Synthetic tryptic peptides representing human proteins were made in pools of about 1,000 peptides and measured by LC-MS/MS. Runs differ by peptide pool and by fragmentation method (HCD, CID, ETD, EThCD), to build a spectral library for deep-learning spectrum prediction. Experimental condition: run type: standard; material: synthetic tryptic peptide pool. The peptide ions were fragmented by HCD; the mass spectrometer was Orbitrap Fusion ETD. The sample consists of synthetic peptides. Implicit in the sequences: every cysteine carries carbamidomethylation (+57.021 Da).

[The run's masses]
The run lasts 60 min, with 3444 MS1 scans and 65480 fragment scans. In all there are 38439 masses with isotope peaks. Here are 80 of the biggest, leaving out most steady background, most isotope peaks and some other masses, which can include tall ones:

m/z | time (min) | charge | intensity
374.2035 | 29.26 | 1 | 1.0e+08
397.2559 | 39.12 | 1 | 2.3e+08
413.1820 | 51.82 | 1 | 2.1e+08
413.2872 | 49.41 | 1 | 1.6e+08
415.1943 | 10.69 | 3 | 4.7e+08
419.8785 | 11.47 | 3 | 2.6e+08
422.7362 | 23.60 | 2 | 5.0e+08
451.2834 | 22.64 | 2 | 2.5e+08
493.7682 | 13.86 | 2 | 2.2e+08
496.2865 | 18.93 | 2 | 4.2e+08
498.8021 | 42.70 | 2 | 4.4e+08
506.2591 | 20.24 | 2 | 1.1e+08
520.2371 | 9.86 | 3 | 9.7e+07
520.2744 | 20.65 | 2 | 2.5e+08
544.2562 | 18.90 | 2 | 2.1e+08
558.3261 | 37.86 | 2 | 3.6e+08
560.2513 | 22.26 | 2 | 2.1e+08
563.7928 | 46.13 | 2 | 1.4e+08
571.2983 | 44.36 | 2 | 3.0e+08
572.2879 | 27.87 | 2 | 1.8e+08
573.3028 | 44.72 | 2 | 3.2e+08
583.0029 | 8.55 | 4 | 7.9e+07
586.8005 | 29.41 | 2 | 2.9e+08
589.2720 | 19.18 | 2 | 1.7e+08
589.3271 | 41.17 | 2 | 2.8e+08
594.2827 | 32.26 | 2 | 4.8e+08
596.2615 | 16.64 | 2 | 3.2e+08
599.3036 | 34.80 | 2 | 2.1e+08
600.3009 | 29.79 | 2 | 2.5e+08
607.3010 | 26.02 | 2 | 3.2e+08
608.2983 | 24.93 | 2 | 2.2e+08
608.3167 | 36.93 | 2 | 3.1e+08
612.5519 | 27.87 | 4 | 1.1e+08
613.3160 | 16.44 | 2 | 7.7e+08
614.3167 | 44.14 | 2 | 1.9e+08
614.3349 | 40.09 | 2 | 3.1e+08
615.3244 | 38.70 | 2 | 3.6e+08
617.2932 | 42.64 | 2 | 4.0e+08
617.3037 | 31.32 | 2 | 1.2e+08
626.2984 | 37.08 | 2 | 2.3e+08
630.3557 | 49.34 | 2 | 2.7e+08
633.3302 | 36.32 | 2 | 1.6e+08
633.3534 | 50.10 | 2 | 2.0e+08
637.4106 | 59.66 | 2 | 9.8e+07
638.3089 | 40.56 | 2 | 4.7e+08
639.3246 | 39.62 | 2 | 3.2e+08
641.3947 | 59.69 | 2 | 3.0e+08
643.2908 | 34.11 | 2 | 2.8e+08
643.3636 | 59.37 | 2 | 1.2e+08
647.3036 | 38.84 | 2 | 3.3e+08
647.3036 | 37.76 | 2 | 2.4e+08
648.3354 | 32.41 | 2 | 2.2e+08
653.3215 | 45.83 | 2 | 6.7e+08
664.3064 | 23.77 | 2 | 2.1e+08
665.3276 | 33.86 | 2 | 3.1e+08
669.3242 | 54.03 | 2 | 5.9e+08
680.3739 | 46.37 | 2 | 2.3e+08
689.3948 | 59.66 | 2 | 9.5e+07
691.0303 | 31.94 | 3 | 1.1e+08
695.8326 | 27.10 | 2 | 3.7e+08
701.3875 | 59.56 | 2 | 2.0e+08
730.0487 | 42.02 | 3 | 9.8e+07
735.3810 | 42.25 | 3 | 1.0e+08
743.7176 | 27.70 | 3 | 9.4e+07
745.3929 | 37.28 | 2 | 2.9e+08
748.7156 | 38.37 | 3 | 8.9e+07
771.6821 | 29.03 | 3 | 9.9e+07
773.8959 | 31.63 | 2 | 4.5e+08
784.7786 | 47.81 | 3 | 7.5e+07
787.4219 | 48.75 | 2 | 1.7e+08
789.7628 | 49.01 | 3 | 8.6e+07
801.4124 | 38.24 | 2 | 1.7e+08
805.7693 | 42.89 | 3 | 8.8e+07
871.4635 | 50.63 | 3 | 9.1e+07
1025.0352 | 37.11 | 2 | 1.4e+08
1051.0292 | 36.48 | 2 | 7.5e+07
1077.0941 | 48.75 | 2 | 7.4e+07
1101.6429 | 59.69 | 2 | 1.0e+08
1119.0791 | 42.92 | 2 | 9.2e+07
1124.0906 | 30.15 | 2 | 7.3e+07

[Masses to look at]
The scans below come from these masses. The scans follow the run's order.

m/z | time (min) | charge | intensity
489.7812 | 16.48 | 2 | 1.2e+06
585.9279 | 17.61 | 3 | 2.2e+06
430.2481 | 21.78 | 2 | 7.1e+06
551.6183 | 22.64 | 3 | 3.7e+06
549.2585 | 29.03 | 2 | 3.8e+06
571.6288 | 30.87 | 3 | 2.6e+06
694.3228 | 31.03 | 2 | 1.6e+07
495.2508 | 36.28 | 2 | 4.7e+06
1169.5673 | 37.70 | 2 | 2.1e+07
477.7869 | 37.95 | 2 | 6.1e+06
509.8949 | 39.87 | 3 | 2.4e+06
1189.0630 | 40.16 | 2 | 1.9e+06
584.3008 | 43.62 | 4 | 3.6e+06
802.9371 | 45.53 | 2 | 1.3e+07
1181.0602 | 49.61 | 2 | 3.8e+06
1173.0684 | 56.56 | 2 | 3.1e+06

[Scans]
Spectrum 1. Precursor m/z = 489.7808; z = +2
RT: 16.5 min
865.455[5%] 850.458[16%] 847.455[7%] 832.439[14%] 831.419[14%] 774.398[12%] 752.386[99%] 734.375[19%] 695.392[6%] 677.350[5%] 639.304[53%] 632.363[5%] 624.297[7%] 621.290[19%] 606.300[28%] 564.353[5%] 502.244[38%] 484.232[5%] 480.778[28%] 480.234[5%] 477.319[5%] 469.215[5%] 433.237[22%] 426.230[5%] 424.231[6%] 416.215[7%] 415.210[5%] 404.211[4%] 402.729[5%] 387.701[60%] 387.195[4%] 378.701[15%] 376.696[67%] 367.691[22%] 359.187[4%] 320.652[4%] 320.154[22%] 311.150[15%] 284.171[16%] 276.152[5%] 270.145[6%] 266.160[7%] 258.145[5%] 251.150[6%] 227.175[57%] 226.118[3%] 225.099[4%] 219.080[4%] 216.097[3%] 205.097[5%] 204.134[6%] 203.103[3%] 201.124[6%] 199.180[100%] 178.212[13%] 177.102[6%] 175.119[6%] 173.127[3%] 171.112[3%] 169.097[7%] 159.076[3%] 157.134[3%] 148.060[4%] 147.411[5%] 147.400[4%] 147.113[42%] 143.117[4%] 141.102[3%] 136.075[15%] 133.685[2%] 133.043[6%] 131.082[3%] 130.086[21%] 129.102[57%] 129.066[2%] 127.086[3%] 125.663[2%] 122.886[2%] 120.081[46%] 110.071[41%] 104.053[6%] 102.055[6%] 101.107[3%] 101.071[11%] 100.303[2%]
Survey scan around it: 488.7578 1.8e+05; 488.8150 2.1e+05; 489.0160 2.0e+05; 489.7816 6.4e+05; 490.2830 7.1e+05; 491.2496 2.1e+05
Putative peptide: IILHSMHK (0.80) or LILHSMHK (0.20)
The I/L forms fit the peaks equally well.
Explained peaks (top candidate):
* 199.180 = a2
* 752.386 = y6
* 376.696 = y6^2+
* 227.175 = b2
* 129.102 = y1-18
* 639.304 = y5
* 147.113 = y1
* 110.071 = imm H
* 502.244 = y4
* 480.778 = parent-18^2+
* 320.154 = y5^2+
* 433.237 = y7^2+
* 367.691 = y6-18^2+
* 130.086 = y1-17
* 621.290 = y5-18
* 734.375 = y6-18
* 284.171 = y2
* 311.150 = y5-18^2+
* 832.439 = b7
* 847.455 = y7-18
* 266.160 = y2-18
* 251.150 = int LH
* 104.053 = imm M
* 424.231 = y7-18^2+
* 695.392 = b6
* 484.232 = y4-18
* 477.319 = b4
* 415.210 = y3
* 564.353 = b5
* 469.215 = int LHSM
* 225.099 = int HS
* 320.652 = y5^2+ 13C
* 219.080 = int SM
* 101.107 = imm K

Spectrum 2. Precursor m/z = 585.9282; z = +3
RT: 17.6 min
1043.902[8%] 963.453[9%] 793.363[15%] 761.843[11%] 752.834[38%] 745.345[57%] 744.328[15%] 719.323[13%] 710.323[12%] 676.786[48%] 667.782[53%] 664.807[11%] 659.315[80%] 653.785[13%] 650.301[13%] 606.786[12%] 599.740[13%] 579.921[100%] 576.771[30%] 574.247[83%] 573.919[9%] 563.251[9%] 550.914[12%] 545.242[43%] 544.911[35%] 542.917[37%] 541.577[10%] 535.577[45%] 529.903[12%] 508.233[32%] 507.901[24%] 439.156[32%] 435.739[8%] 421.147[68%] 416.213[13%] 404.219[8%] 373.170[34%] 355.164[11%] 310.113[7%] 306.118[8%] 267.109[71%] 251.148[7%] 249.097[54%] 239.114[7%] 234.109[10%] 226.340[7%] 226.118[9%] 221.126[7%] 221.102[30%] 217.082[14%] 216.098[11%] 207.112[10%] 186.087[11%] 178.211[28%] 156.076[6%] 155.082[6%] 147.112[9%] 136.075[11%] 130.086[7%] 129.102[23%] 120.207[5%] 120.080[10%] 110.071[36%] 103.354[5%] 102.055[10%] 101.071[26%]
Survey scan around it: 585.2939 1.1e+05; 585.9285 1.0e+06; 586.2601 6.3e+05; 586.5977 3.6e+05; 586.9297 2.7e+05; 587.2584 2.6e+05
Putative peptide: EHGDPQEGLHDHLGQS (0.90)
Explained peaks:
* 579.921 = parent-18^3+
* 659.315 = y12^2+
* 267.109 = b2
* 421.147 = b4-18
* 745.345 = y14^2+
* 249.097 = b2-18
* 667.782 = b12-18^2+
* 676.786 = b12^2+
* 752.834 = b14-18^2+
* 542.917 = y15^3+
* 110.071 = imm H
* 439.156 = b4
* 101.071 = imm Q
* 793.363 = y7
* 217.082 = y2-17
* 650.301 = y12-18^2+
* 599.740 = b11-17^2+
* 216.098 = y2-18
* 186.087 = int GQ
* 355.164 = int PQE
* 761.843 = b14^2+
* 102.055 = a1
* 234.109 = y2
* 226.118 = int PQ
* 404.219 = y4
* 306.118 = b3-18
* 310.113 = int HGD
* 251.148 = int LH
* 239.114 = a2

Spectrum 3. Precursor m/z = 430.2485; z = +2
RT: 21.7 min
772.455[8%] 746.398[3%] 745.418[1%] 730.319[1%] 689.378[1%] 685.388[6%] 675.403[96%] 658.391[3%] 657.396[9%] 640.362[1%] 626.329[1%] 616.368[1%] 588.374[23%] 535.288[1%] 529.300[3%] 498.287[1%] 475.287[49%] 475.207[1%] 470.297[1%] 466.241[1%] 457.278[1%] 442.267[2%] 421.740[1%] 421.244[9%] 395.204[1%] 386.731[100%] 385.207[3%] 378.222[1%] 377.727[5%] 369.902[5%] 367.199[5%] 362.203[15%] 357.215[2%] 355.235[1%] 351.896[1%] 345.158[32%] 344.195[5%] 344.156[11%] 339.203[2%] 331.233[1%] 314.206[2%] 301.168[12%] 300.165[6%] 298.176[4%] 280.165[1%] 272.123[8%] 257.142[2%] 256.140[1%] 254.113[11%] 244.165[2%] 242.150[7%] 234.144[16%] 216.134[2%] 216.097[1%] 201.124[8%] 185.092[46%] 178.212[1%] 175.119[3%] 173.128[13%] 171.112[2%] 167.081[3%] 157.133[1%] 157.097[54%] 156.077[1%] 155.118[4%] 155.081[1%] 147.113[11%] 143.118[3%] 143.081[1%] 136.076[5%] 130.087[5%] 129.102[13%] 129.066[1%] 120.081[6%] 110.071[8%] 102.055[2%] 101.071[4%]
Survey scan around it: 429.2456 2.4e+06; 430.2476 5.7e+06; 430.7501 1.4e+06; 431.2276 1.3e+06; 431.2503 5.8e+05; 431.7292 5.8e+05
Putative peptide: SPSILQSK (0.99)
Explained peaks:
* 386.731 = y7^2+
* 675.403 = y6
* 157.097 = a2
* 475.287 = y4
* 185.092 = b2
* 588.374 = y5
* 234.144 = y2
* 362.203 = y3
* 173.128 = int SI-28
* 129.102 = y1-18
* 147.113 = y1
* 254.113 = b3-18
* 421.244 = parent-18^2+
* 657.396 = y6-18
* 201.124 = int SI
* 772.455 = y7
* 272.123 = b3
* 242.150 = int LQ
* 130.087 = y1-17
* 344.195 = y3-18
* 367.199 = b4-18
* 377.727 = y7-18^2+
* 298.176 = int PSI
* 101.071 = imm Q
* 385.207 = b4
* 167.081 = b2-18
* 658.391 = y6-18 13C
* 442.267 = int SILQ
* 314.206 = int SIL
* 216.134 = y2-18
* 357.215 = a4
* 421.740 = parent-18^2+ 13C
* 378.222 = y7-17^2+
* 280.165 = int PSI-18
* 216.097 = int QS
* 355.235 = int ILQ
* 457.278 = y4-18
* 470.297 = a5
* 498.287 = b5

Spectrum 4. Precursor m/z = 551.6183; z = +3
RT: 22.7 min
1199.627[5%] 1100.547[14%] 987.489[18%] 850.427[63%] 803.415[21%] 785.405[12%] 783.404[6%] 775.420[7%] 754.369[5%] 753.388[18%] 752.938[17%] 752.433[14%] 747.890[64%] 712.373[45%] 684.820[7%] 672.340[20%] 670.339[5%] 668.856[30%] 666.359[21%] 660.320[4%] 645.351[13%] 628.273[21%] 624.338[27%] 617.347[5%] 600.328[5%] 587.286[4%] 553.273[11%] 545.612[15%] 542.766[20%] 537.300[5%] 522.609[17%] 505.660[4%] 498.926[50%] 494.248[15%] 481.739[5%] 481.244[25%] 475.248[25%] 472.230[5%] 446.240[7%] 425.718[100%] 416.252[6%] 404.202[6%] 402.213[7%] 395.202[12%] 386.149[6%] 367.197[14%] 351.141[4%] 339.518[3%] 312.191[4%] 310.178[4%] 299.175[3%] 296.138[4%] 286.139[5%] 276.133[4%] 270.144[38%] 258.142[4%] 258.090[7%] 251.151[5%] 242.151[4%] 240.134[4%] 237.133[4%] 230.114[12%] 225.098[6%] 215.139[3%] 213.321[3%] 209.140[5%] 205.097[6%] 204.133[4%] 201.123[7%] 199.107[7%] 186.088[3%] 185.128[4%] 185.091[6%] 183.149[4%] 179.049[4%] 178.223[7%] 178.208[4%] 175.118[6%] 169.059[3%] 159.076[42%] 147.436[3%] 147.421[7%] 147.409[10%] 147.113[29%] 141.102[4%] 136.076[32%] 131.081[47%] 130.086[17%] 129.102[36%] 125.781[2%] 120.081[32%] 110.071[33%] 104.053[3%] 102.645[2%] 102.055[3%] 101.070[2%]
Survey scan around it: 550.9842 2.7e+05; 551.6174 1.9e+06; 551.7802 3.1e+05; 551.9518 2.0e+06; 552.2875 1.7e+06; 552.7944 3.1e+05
Putative peptide: SAASHVLHPESGLGYK (0.99)
Explained peaks:
* 425.718 = y8^2+
* 747.890 = y14^2+
* 850.427 = y8
* 498.926 = y14^3+
* 131.081 = a2
* 712.373 = y13^2+
* 159.076 = b2
* 129.102 = y1-18
* 110.071 = imm H
* 136.076 = imm Y
* 668.856 = y12^2+
* 147.113 = y1
* 624.338 = y6
* 475.248 = y13^3+
* 803.415 = b8
* 666.359 = b7
* 672.340 = b14^2+
* 987.489 = y9
* 753.388 = y7
* 130.086 = y1-17
* 522.609 = y15^3+
* 494.248 = y9^2+
* 545.612 = parent-18^3+
* 367.197 = y3
* 395.202 = int ASHV
* 230.114 = b3
* 785.405 = b8-18
* 553.273 = b6
* 402.213 = b8^2+
* 775.420 = a8
* 225.098 = int SH
* 783.404 = y15^2+
* 251.151 = int LH
* 600.328 = y11^2+
* 1199.627 = y11
* 537.300 = y5
* 209.140 = int HV-28
* 258.142 = int SGL
* 240.134 = int SGL-18
* 237.133 = int HV
* 310.178 = y2
* 587.286 = b12^2+
* 296.138 = int ASH
* 102.055 = imm E

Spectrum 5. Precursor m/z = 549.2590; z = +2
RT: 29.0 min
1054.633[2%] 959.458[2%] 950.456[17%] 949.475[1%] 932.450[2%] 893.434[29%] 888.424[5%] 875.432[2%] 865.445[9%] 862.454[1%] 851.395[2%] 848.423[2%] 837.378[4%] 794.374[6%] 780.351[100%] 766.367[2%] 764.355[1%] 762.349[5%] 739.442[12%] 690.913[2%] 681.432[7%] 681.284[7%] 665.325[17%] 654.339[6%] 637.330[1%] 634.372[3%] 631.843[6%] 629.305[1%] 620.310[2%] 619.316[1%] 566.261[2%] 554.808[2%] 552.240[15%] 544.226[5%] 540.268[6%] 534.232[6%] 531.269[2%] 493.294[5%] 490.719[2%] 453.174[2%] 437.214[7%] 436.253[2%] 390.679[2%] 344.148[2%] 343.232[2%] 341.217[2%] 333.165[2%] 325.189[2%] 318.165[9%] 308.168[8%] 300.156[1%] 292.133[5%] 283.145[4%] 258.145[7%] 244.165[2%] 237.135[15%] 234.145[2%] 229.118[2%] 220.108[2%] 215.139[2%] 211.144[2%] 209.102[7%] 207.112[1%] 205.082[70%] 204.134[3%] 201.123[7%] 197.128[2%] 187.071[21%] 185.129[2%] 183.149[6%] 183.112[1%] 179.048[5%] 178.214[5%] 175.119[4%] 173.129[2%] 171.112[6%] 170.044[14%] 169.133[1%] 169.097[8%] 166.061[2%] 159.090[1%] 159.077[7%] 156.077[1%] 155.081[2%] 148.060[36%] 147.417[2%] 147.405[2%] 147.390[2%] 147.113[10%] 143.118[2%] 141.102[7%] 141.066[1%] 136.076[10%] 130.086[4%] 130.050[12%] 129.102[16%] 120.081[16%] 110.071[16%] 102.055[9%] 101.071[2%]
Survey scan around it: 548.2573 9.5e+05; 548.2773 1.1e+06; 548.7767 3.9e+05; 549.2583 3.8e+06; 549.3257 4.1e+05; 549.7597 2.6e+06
Putative peptide: VHAEDLDLGE (0.99)
Explained peaks:
* 780.351 = b7
* 205.082 = y2
* 148.060 = y1
* 893.434 = b8
* 187.071 = y2-18
* 950.456 = b9
* 665.325 = b6
* 110.071 = imm H
* 237.135 = b2
* 552.240 = b5
* 130.050 = y1-18
* 865.445 = a8
* 102.055 = imm E
* 318.165 = y3
* 308.168 = b3
* 201.123 = int DL-28
* 209.102 = int HA
* 437.214 = b4
* 534.232 = b5-18
* 171.112 = int LG
* 490.719 = y9-18^2+
* 932.450 = b9-18
* 229.118 = int DL
* 875.432 = b8-18
* 390.679 = b7^2+
* 453.174 = int HAED
* 333.165 = b6^2+
* 143.118 = int LG-28
* 344.148 = int DLD
* 637.330 = a6
* 300.156 = y3-18

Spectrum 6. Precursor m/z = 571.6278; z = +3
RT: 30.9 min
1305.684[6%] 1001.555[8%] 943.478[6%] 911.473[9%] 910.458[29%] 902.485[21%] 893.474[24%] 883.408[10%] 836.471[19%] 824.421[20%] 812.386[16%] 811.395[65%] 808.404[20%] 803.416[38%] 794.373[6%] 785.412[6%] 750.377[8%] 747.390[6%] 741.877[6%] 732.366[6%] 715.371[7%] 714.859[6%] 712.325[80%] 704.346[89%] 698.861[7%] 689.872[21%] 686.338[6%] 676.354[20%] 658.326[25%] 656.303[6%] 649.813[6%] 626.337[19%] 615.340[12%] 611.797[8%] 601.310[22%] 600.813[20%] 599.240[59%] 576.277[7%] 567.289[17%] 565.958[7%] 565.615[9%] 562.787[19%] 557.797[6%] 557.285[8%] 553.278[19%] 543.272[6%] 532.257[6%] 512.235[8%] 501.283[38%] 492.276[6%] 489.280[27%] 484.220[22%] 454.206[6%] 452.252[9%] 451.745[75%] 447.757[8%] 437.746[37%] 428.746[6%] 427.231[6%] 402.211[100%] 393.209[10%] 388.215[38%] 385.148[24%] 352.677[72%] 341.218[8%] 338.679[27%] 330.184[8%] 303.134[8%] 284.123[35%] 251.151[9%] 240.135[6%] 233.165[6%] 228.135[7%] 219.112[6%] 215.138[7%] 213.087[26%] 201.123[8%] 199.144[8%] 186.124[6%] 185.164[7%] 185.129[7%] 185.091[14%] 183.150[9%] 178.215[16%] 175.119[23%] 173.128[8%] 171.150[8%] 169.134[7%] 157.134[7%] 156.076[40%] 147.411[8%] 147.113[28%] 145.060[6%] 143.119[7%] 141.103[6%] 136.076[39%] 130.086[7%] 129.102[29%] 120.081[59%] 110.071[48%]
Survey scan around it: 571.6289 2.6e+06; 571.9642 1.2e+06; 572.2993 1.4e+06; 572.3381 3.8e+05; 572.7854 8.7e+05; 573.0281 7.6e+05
Putative peptide: SGTAHIHVVVLDVNDH (0.99)
Explained peaks:
* 402.211 = b8^2+
* 704.346 = b7
* 712.325 = y6
* 451.745 = b9^2+
* 352.677 = b7^2+
* 811.395 = y7
* 599.240 = y5
* 110.071 = imm H
* 156.076 = y1
* 501.283 = b10^2+
* 803.416 = b8
* 388.215 = int HIH
* 910.458 = y8
* 385.148 = y3
* 484.220 = y4
* 689.872 = y12-18^2+
* 902.485 = b9
* 676.354 = a7
* 567.289 = b6
* 812.386 = y7 13C
* 615.340 = b12^2+
* 393.209 = b8-18^2+
* 911.473 = y8 13C
* 452.252 = b9^2+ 13C
* 251.151 = int HI
* 171.150 = int VV-28
* 1001.555 = b10
* 199.144 = int VV
* 698.861 = y12^2+
* 565.958 = parent-17^3+
* 454.206 = b5
* 794.373 = y7-17
* 686.338 = b7-18
* 492.276 = b10-18^2+
* 785.412 = b8-18
* 145.060 = b2

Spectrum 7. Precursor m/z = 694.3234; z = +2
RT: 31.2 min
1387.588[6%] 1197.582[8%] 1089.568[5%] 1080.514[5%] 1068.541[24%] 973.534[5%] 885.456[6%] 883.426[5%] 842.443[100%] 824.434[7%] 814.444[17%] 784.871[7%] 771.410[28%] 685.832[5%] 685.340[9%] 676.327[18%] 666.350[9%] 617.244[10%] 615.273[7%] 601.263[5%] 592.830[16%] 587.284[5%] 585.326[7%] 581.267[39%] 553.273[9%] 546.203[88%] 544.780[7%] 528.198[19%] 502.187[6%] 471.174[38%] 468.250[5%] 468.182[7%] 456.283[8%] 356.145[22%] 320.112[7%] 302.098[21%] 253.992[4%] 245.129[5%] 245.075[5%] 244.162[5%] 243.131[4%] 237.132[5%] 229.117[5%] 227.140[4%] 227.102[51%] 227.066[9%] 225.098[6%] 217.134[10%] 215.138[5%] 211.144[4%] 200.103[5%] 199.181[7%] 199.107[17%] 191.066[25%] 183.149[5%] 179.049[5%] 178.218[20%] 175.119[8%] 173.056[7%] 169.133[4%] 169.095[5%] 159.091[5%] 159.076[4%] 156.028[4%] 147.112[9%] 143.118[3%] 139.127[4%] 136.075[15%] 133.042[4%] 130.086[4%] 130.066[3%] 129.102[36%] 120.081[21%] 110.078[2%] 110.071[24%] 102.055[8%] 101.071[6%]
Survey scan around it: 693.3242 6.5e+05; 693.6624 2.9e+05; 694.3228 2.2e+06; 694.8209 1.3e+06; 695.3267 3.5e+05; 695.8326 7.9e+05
Putative peptide: KVIDEWAPEEDG (0.99)
Explained peaks:
* 842.443 = b7
* 546.203 = y5
* 471.174 = int PEED
* 771.410 = b6
* 191.066 = y2
* 1068.541 = b9
* 356.145 = int PEE
* 302.098 = y3-18
* 528.198 = y5-18
* 814.444 = a7
* 617.244 = y6
* 456.283 = b4
* 102.055 = imm E
* 1197.582 = b10
* 585.326 = b5
* 173.056 = y2-18
* 320.112 = y3
* 824.434 = b7-18
* 502.187 = int DEWA
* 159.091 = imm W
* 211.144 = b2-17

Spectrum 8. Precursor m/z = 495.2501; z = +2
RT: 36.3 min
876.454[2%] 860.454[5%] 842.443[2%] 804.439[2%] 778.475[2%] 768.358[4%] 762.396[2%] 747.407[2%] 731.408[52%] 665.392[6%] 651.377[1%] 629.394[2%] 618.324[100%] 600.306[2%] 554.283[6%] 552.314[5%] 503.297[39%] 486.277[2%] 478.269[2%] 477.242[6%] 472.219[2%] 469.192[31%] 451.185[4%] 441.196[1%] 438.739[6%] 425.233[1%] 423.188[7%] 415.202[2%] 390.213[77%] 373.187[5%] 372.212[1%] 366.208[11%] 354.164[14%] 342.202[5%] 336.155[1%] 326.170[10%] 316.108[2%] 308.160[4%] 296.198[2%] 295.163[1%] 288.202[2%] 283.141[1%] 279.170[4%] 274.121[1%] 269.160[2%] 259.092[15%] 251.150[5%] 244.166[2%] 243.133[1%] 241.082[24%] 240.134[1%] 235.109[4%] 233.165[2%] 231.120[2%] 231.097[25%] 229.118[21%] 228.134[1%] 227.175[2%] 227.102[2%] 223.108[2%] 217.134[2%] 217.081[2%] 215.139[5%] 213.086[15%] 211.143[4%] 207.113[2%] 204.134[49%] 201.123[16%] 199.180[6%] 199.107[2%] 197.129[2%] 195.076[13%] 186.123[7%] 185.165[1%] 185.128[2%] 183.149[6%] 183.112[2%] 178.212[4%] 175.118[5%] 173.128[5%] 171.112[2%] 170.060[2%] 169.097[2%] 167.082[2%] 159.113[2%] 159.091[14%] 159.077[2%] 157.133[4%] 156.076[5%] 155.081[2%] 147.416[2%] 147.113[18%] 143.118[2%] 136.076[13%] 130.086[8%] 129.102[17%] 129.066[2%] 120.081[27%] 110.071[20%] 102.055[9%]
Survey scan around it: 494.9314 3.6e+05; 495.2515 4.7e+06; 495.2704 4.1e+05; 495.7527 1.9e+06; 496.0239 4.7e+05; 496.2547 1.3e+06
Putative peptide: EEIDIWGK (0.99)
Explained peaks:
* 618.324 = y5
* 390.213 = y3
* 731.408 = y6
* 204.134 = y2
* 503.297 = y4
* 469.192 = b4-18
* 231.097 = a2
* 241.082 = b2-18
* 229.118 = int ID
* 147.113 = y1
* 129.102 = y1-18
* 201.123 = int ID-28
* 259.092 = b2
* 159.091 = imm W
* 354.164 = b3-18
* 366.208 = y6^2+
* 102.055 = a1
* 130.086 = y1-17
* 186.123 = y2-18
* 860.454 = y7
* 342.202 = int IDI
* 373.187 = y3-17
* 215.139 = int EI-28
* 768.358 = b6-18
* 842.443 = y7-18
* 472.219 = int DIWG
* 415.202 = int DIW
* 243.133 = int EI

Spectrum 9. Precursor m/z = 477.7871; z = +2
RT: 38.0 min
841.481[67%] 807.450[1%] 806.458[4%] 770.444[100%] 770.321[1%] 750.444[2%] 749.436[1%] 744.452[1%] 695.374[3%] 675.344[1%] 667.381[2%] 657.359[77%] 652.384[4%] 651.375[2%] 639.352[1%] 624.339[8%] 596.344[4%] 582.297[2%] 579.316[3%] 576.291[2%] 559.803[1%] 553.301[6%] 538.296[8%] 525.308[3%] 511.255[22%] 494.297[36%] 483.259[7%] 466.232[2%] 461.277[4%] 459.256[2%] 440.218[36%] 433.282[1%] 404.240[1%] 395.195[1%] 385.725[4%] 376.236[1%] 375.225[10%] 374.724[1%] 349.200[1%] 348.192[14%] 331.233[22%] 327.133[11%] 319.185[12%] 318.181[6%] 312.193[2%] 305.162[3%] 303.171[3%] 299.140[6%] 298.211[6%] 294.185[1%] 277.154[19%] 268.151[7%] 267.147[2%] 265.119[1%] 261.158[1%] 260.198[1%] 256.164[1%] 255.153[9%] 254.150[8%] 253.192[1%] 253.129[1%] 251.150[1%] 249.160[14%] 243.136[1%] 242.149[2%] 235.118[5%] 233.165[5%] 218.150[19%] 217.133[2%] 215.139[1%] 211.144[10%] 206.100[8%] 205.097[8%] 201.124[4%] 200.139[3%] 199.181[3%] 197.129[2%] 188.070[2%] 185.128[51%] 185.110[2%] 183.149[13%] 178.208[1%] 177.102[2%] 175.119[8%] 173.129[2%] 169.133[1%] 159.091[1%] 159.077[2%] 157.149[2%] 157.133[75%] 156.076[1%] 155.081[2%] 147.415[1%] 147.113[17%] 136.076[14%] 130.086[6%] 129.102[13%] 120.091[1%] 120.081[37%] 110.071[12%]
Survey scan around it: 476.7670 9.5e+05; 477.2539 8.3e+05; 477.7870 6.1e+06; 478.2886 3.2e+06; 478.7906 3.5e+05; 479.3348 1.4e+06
Putative peptide: LAIYYLAK (0.99)
Explained peaks:
* 770.444 = y6
* 657.359 = y5
* 157.133 = a2
* 841.481 = y7
* 185.128 = b2
* 494.297 = y4
* 440.218 = int IYY
* 331.233 = y3
* 511.255 = int AIYY
* 218.150 = y2
* 277.154 = int IY
* 147.113 = y1
* 249.160 = int IY-28
* 136.076 = imm Y
* 348.192 = int AIY
* 129.102 = y1-18
* 327.133 = int YY
* 624.339 = b5
* 298.211 = b3
* 130.086 = y1-17
* 553.301 = int IYYL
* 299.140 = int YY-28
* 596.344 = a5
* 201.124 = y2-17
* 385.725 = y6^2+
* 461.277 = b4
* 200.139 = y2-18
* 433.282 = a4
* 349.200 = int AIY 13C

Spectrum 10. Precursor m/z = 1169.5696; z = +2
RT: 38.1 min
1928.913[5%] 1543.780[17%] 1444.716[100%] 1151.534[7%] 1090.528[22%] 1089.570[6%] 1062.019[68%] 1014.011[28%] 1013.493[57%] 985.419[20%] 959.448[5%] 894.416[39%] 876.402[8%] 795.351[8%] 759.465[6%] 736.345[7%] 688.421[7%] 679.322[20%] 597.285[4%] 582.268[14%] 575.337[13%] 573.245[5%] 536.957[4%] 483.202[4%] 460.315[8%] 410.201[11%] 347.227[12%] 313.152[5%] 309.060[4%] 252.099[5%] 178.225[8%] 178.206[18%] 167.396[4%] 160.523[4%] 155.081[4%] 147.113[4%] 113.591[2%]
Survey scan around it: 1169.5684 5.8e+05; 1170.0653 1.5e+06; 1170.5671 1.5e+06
Putative peptide: ASGPPPCQVPEESDQALDLSLK (0.99)
Explained peaks:
* 1444.716 = y13
* 1062.019 = y19^2+
* 1013.493 = y18^2+
* 894.416 = b9
* 1014.011 = y18^2+ 13C
* 1090.528 = y20^2+
* 679.322 = int PPPCQV
* 1543.780 = y14
* 582.268 = int PPCQV
* 575.337 = y5
* 347.227 = y3
* 410.201 = b5
* 460.315 = y4
* 795.351 = b8
* 876.402 = b9-18
* 688.421 = y6
* 759.465 = y7
* 1089.570 = y10
* 1928.913 = y17
* 313.152 = b4
* 147.113 = y1
* 483.202 = int PPCQ
* 155.081 = int GP

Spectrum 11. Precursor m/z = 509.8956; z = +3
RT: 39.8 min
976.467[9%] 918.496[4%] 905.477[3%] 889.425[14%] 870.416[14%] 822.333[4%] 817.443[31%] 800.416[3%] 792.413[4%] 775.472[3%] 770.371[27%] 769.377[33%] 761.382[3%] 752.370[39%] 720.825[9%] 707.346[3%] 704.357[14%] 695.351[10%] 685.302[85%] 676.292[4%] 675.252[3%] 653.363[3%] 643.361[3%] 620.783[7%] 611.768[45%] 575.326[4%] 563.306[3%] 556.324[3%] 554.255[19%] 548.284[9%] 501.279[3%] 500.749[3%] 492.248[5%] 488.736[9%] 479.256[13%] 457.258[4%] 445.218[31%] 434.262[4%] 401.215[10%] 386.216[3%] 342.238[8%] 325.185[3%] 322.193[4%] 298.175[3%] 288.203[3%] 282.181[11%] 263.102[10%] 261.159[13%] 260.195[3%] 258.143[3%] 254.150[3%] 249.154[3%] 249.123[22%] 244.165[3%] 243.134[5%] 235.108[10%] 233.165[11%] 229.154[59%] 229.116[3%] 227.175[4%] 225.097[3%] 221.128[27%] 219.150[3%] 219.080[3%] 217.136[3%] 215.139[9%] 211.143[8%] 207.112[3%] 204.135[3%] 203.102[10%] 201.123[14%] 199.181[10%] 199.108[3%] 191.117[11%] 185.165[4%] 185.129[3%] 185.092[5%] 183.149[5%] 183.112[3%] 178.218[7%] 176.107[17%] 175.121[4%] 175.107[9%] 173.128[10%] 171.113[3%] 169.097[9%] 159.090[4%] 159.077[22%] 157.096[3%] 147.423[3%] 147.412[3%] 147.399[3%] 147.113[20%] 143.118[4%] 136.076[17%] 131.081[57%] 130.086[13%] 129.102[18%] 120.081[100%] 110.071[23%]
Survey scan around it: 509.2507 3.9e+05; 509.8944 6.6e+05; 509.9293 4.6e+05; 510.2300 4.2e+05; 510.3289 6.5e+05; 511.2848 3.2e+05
Putative peptide: SAFDMSHGFFPRE (0.99)
Explained peaks:
* 120.081 = imm F
* 685.302 = y11^2+
* 131.081 = a2
* 611.768 = y10^2+
* 752.370 = y6
* 445.218 = y7^2+
* 110.071 = imm H
* 159.077 = b2
* 554.255 = y9^2+
* 889.425 = y7
* 695.351 = y5
* 401.215 = y3
* 263.102 = int FD
* 235.108 = int FD-28
* 488.736 = y8^2+
* 976.467 = y8
* 720.825 = y12^2+
* 548.284 = y4
* 676.292 = y11-18^2+
* 219.080 = int MS
* 225.097 = int SH

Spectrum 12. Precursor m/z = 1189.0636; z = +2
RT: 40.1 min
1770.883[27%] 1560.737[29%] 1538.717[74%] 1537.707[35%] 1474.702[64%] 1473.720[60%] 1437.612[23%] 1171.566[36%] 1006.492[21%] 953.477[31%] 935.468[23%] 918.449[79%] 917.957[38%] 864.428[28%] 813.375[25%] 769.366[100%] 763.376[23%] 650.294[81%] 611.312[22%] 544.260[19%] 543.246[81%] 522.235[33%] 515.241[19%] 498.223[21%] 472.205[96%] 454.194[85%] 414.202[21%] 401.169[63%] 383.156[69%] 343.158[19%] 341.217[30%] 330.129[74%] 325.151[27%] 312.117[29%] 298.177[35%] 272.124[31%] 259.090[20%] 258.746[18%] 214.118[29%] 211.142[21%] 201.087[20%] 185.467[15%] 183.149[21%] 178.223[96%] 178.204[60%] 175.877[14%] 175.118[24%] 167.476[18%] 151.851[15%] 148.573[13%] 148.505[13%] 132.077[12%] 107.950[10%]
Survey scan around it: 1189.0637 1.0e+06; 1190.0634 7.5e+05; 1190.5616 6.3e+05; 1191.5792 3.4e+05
Putative peptide: EEAAAAPISPWTM[Oxidation]AATIQAM[Oxidation]ER (0.99)
Explained peaks:
* 769.366 = y13^2+
* 472.205 = b5
* 454.194 = b5-18
* 543.246 = b6
* 650.294 = y5
* 918.449 = y8-17
* 330.129 = b3
* 383.156 = b4-18
* 1474.702 = y13-64 13C
* 401.169 = b4
* 1473.720 = y13-64
* 917.957 = y16^2+
* 298.177 = int PIS
* 1537.707 = y13
* 522.235 = y4
* 953.477 = y17^2+
* 272.124 = int EAA
* 312.117 = b3-18
* 214.118 = int AAA
* 1560.737 = y14-64
* 864.428 = y7
* 1770.883 = y16-64
* 175.118 = y1
* 935.468 = y8
* 763.376 = y6
* 211.142 = int PI
* 183.149 = int PI-28
* 1006.492 = y9
* 259.090 = b2
* 201.087 = int EA
* 515.241 = a6
* 343.158 = int EAAA

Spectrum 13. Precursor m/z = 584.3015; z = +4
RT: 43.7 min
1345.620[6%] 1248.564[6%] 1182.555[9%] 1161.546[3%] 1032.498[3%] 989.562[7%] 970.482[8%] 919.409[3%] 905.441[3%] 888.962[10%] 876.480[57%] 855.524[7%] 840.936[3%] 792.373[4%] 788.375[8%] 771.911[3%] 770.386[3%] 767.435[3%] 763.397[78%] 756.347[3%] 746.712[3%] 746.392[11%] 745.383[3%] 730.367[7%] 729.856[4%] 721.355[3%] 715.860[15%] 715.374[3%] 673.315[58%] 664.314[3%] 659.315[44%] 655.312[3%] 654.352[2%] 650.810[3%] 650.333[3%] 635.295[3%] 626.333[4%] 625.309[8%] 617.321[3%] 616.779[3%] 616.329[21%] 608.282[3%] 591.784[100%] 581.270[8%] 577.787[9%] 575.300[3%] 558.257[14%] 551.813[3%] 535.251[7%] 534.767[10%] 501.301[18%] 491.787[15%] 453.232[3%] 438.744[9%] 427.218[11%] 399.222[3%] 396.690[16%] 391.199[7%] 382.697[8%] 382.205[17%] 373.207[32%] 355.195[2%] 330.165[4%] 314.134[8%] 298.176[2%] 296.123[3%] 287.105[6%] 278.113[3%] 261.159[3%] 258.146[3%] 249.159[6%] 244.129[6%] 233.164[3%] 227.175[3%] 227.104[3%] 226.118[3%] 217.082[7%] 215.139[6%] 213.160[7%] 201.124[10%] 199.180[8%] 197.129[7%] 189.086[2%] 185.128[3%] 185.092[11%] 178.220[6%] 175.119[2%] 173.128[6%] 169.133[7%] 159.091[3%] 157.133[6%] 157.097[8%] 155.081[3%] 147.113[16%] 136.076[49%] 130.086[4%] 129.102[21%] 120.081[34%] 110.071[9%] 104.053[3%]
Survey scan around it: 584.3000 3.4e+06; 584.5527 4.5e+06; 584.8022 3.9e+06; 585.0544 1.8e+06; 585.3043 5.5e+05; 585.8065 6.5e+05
Putative peptide: PSEIMPHIYNYLIFDKPEK (0.99)
Explained peaks:
* 591.784 = b10^2+
* 763.397 = y6
* 673.315 = b11^2+
* 876.480 = y7
* 136.076 = imm Y
* 120.081 = imm F
* 373.207 = y3
* 616.329 = y5
* 129.102 = y1-18
* 501.301 = y4
* 382.205 = y6^2+
* 147.113 = y1
* 396.690 = b7^2+
* 558.257 = b5
* 185.092 = b2
* 427.218 = b4
* 534.767 = b9^2+
* 888.962 = y14^2+
* 438.744 = y7^2+
* 1182.555 = b10
* 110.071 = imm H
* 788.375 = int PHIYNY
* 314.134 = b3
* 625.309 = int PHIYN
* 157.097 = a2
* 199.180 = int LI-28
* 391.199 = int IYN
* 217.082 = int SE
* 989.562 = y8
* 1345.620 = b11
* 244.129 = int DK
* 130.086 = y1-17
* 729.856 = b12^2+
* 792.373 = b7
* 330.165 = int SEI
* 453.232 = b8^2+
* 745.383 = y6-18
* 715.374 = y11^2+
* 261.159 = int IF
* 278.113 = int YN
* 771.911 = y12^2+
* 617.321 = y5 13C
* 296.123 = b3-18
* 664.314 = b11-18^2+
* 227.104 = int PE
* 104.053 = imm M
* 227.175 = int LI
* 233.164 = int IF-28
* 655.312 = b6
* 399.222 = a4
* 258.146 = y2-18
* 189.086 = int SE-28
* 355.195 = y3-18

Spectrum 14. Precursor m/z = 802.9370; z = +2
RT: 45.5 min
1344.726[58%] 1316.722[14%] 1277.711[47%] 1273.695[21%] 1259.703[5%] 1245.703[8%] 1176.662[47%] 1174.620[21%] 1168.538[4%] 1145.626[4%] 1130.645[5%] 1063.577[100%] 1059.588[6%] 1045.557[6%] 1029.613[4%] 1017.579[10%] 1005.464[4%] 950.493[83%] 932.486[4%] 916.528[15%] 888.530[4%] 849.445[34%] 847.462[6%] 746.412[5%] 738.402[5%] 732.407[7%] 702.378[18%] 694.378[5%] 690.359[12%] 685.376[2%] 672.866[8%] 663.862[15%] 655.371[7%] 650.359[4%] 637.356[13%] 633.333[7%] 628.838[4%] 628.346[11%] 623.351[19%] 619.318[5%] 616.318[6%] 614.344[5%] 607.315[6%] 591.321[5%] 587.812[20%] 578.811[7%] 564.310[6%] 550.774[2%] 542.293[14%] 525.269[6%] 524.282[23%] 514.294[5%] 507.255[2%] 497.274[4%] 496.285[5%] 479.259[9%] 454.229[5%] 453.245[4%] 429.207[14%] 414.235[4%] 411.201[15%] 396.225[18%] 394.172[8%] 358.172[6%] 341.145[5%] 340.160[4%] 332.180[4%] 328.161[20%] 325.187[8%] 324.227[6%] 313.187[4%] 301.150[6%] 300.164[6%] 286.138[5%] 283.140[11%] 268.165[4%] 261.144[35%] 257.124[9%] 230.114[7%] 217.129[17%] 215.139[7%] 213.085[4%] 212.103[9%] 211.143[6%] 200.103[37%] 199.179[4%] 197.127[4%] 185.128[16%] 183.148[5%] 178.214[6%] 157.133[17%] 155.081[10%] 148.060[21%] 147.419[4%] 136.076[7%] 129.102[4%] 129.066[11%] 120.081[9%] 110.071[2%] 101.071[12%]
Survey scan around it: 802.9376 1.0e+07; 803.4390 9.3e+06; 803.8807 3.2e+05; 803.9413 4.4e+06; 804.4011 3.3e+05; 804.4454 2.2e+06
Putative peptide: AGAQTLLTFRDVAIE (0.99)
Explained peaks:
* 1063.577 = y9
* 950.493 = y8
* 1344.726 = b13
* 1277.711 = y11
* 1176.662 = y10
* 200.103 = b3
* 261.144 = y2
* 849.445 = y7
* 524.282 = b6-18
* 148.060 = y1
* 1273.695 = b12
* 1174.620 = b11
* 587.812 = b11^2+
* 328.161 = b4
* 702.378 = y6
* 157.133 = int AI-28
* 185.128 = int AI
* 663.862 = b13-18^2+
* 411.201 = b5-18
* 1316.722 = a13
* 542.293 = b6
* 429.207 = b5
* 101.071 = a2
* 628.346 = b12-18^2+
* 129.066 = b2
* 283.140 = int AQT-18
* 257.124 = int GAQ
* 212.103 = int QT-18
* 120.081 = imm F
* 1245.703 = a12
* 672.866 = b13^2+
* 578.811 = b11-18^2+
* 655.371 = b7
* 215.139 = int TL
* 230.114 = int QT
* 300.164 = a4
* 1045.557 = y9-18
* 1059.588 = b10
* 358.172 = int GAQT
* 301.150 = int AQT
* 525.269 = b6-17
* 514.294 = a6
* 286.138 = int DVA
* 694.378 = y12-18^2+
* 1259.703 = y11-18
* 197.127 = int TL-18
* 628.838 = b12-17^2+
* 332.180 = y3
* 932.486 = y8-18
* 414.235 = int AQTL

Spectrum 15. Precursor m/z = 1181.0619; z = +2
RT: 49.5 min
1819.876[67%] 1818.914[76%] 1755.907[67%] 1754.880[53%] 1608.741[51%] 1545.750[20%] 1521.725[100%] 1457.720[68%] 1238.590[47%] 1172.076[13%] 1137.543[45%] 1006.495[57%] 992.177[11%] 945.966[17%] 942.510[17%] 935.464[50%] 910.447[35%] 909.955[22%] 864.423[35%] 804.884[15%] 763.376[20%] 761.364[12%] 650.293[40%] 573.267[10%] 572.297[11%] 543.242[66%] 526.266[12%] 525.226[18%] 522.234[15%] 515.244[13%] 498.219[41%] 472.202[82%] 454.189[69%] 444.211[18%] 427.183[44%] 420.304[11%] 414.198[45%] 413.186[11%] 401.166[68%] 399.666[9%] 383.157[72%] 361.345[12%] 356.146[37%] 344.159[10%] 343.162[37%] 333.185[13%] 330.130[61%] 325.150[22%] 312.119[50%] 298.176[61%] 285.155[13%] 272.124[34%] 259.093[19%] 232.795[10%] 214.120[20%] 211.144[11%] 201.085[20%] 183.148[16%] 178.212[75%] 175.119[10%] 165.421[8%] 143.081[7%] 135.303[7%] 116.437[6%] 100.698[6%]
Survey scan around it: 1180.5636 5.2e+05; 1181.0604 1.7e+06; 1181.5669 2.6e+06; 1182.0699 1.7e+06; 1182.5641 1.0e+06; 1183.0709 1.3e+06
Relative to scan 12, the neutral mass is about 16.00 Da lighter. Recurring here: scan 12's b6, y1, y4, y5, y6, y7, y8 and y9. Moved by the same mass, divided by the ion's charge: that scan's y13 to 1521.725, y13^2+ to 761.364, y16^2+ to 909.955.
Putative peptide: EEAAAAPISPWTMAATIQAM[Oxidation]ER (0.99)
Explained peaks:
* 1521.725 = y13
* 472.202 = b5
* 1818.914 = y16
* 383.157 = b4-18
* 454.189 = b5-18
* 1457.720 = y13-64
* 401.166 = b4
* 1755.907 = y16-64 13C
* 543.242 = b6
* 330.130 = b3
* 298.176 = int PIS
* 1006.495 = y9
* 1754.880 = y16-64
* 1608.741 = y14
* 935.464 = y8
* 312.119 = b3-18
* 1238.590 = y11
* 1137.543 = y10
* 650.293 = y5
* 343.162 = int EAAA
* 864.423 = y7
* 910.447 = y16^2+ 13C
* 272.124 = int EAA
* 909.955 = y16^2+
* 214.120 = int AAA
* 201.085 = int EA
* 763.376 = y6
* 259.093 = b2
* 444.211 = a5
* 525.226 = b6-18
* 942.510 = y9-64
* 183.148 = int PI-28
* 804.884 = y14^2+
* 522.234 = y4
* 285.155 = int AAAA
* 1172.076 = parent-18^2+
* 515.244 = a6
* 761.364 = y13^2+
* 211.144 = int PI
* 175.119 = y1
* 344.159 = int EAAA 13C
* 143.081 = int AA

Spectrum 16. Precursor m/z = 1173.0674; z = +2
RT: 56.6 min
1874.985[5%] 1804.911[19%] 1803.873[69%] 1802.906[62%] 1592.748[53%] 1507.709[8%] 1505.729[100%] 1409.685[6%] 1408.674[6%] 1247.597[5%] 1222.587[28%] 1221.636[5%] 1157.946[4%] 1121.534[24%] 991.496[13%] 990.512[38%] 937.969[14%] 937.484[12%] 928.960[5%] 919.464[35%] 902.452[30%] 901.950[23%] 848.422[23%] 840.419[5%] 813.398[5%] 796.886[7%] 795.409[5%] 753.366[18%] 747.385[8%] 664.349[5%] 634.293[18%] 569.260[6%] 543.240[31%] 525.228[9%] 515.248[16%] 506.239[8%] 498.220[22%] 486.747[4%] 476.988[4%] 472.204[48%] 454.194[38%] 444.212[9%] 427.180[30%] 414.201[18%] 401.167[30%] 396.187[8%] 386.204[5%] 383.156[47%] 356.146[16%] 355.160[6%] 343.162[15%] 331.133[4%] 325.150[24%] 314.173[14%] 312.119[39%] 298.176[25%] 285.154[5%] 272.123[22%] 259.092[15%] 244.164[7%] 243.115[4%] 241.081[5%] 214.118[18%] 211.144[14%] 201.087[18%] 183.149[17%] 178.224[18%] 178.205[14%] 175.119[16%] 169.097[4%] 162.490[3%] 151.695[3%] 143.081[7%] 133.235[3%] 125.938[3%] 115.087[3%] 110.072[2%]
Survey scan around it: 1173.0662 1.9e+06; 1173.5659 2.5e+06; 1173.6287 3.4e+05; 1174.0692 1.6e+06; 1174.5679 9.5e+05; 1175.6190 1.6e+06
Relative to scan 15, the neutral mass is about 15.99 Da lighter. Recurring here: that scan's b2, b4, b5, b6 and y1. Moved by the same mass: scan 15's y4 to 506.239, y5 to 634.293, y6 to 747.385, y7 to 848.422, y8 to 919.464.
Putative peptide: EEAAAAPISPWTMAATIQAMER (0.99)
Explained peaks:
* 1505.729 = y13
* 1802.906 = y16
* 1592.748 = y14
* 472.204 = b5
* 383.156 = b4-18
* 312.119 = b3-18
* 990.512 = y9
* 454.194 = b5-18
* 919.464 = y8
* 543.240 = b6
* 902.452 = y8-17
* 401.167 = b4
* 1222.587 = y11
* 298.176 = int PIS
* 1121.534 = y10
* 901.950 = y16^2+
* 848.422 = y7
* 272.123 = int EAA
* 201.087 = int EA
* 214.118 = int AAA
* 634.293 = y5
* 753.366 = b8
* 183.149 = int PI-28
* 175.119 = y1
* 515.248 = a6
* 259.092 = b2
* 343.162 = int EAAA
* 211.144 = int PI
* 937.484 = b10
* 444.212 = a5
* 525.228 = b6-18
* 506.239 = y4
* 747.385 = y6
* 796.886 = y14^2+
* 143.081 = int AA
* 1409.685 = y12 13C
* 1408.674 = y12
* 285.154 = int AAAA
* 928.960 = y17-17^2+
* 840.419 = b9
* 241.081 = b2-18
* 169.097 = int AP
* 115.087 = int AA-28

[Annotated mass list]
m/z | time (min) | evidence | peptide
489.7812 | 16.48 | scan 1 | IILHSMHK (I or L uncertain)
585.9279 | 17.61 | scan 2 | EHGDPQEGLHDHLGQS
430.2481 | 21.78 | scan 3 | SPSILQSK
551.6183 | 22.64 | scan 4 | SAASHVLHPESGLGYK
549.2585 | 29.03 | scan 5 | VHAEDLDLGE
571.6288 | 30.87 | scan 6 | SGTAHIHVVVLDVNDH
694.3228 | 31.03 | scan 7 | KVIDEWAPEEDG
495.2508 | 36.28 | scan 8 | EEIDIWGK
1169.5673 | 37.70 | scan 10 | ASGPPPCQVPEESDQALDLSLK
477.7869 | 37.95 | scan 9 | LAIYYLAK
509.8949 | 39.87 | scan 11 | SAFDMSHGFFPRE
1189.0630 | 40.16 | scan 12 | EEAAAAPISPWTM[Oxidation]AATIQAM[Oxidation]ER
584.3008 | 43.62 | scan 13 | PSEIMPHIYNYLIFDKPEK
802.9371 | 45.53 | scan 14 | AGAQTLLTFRDVAIE
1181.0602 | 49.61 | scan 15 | EEAAAAPISPWTMAATIQAM[Oxidation]ER
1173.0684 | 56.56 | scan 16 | EEAAAAPISPWTMAATIQAMER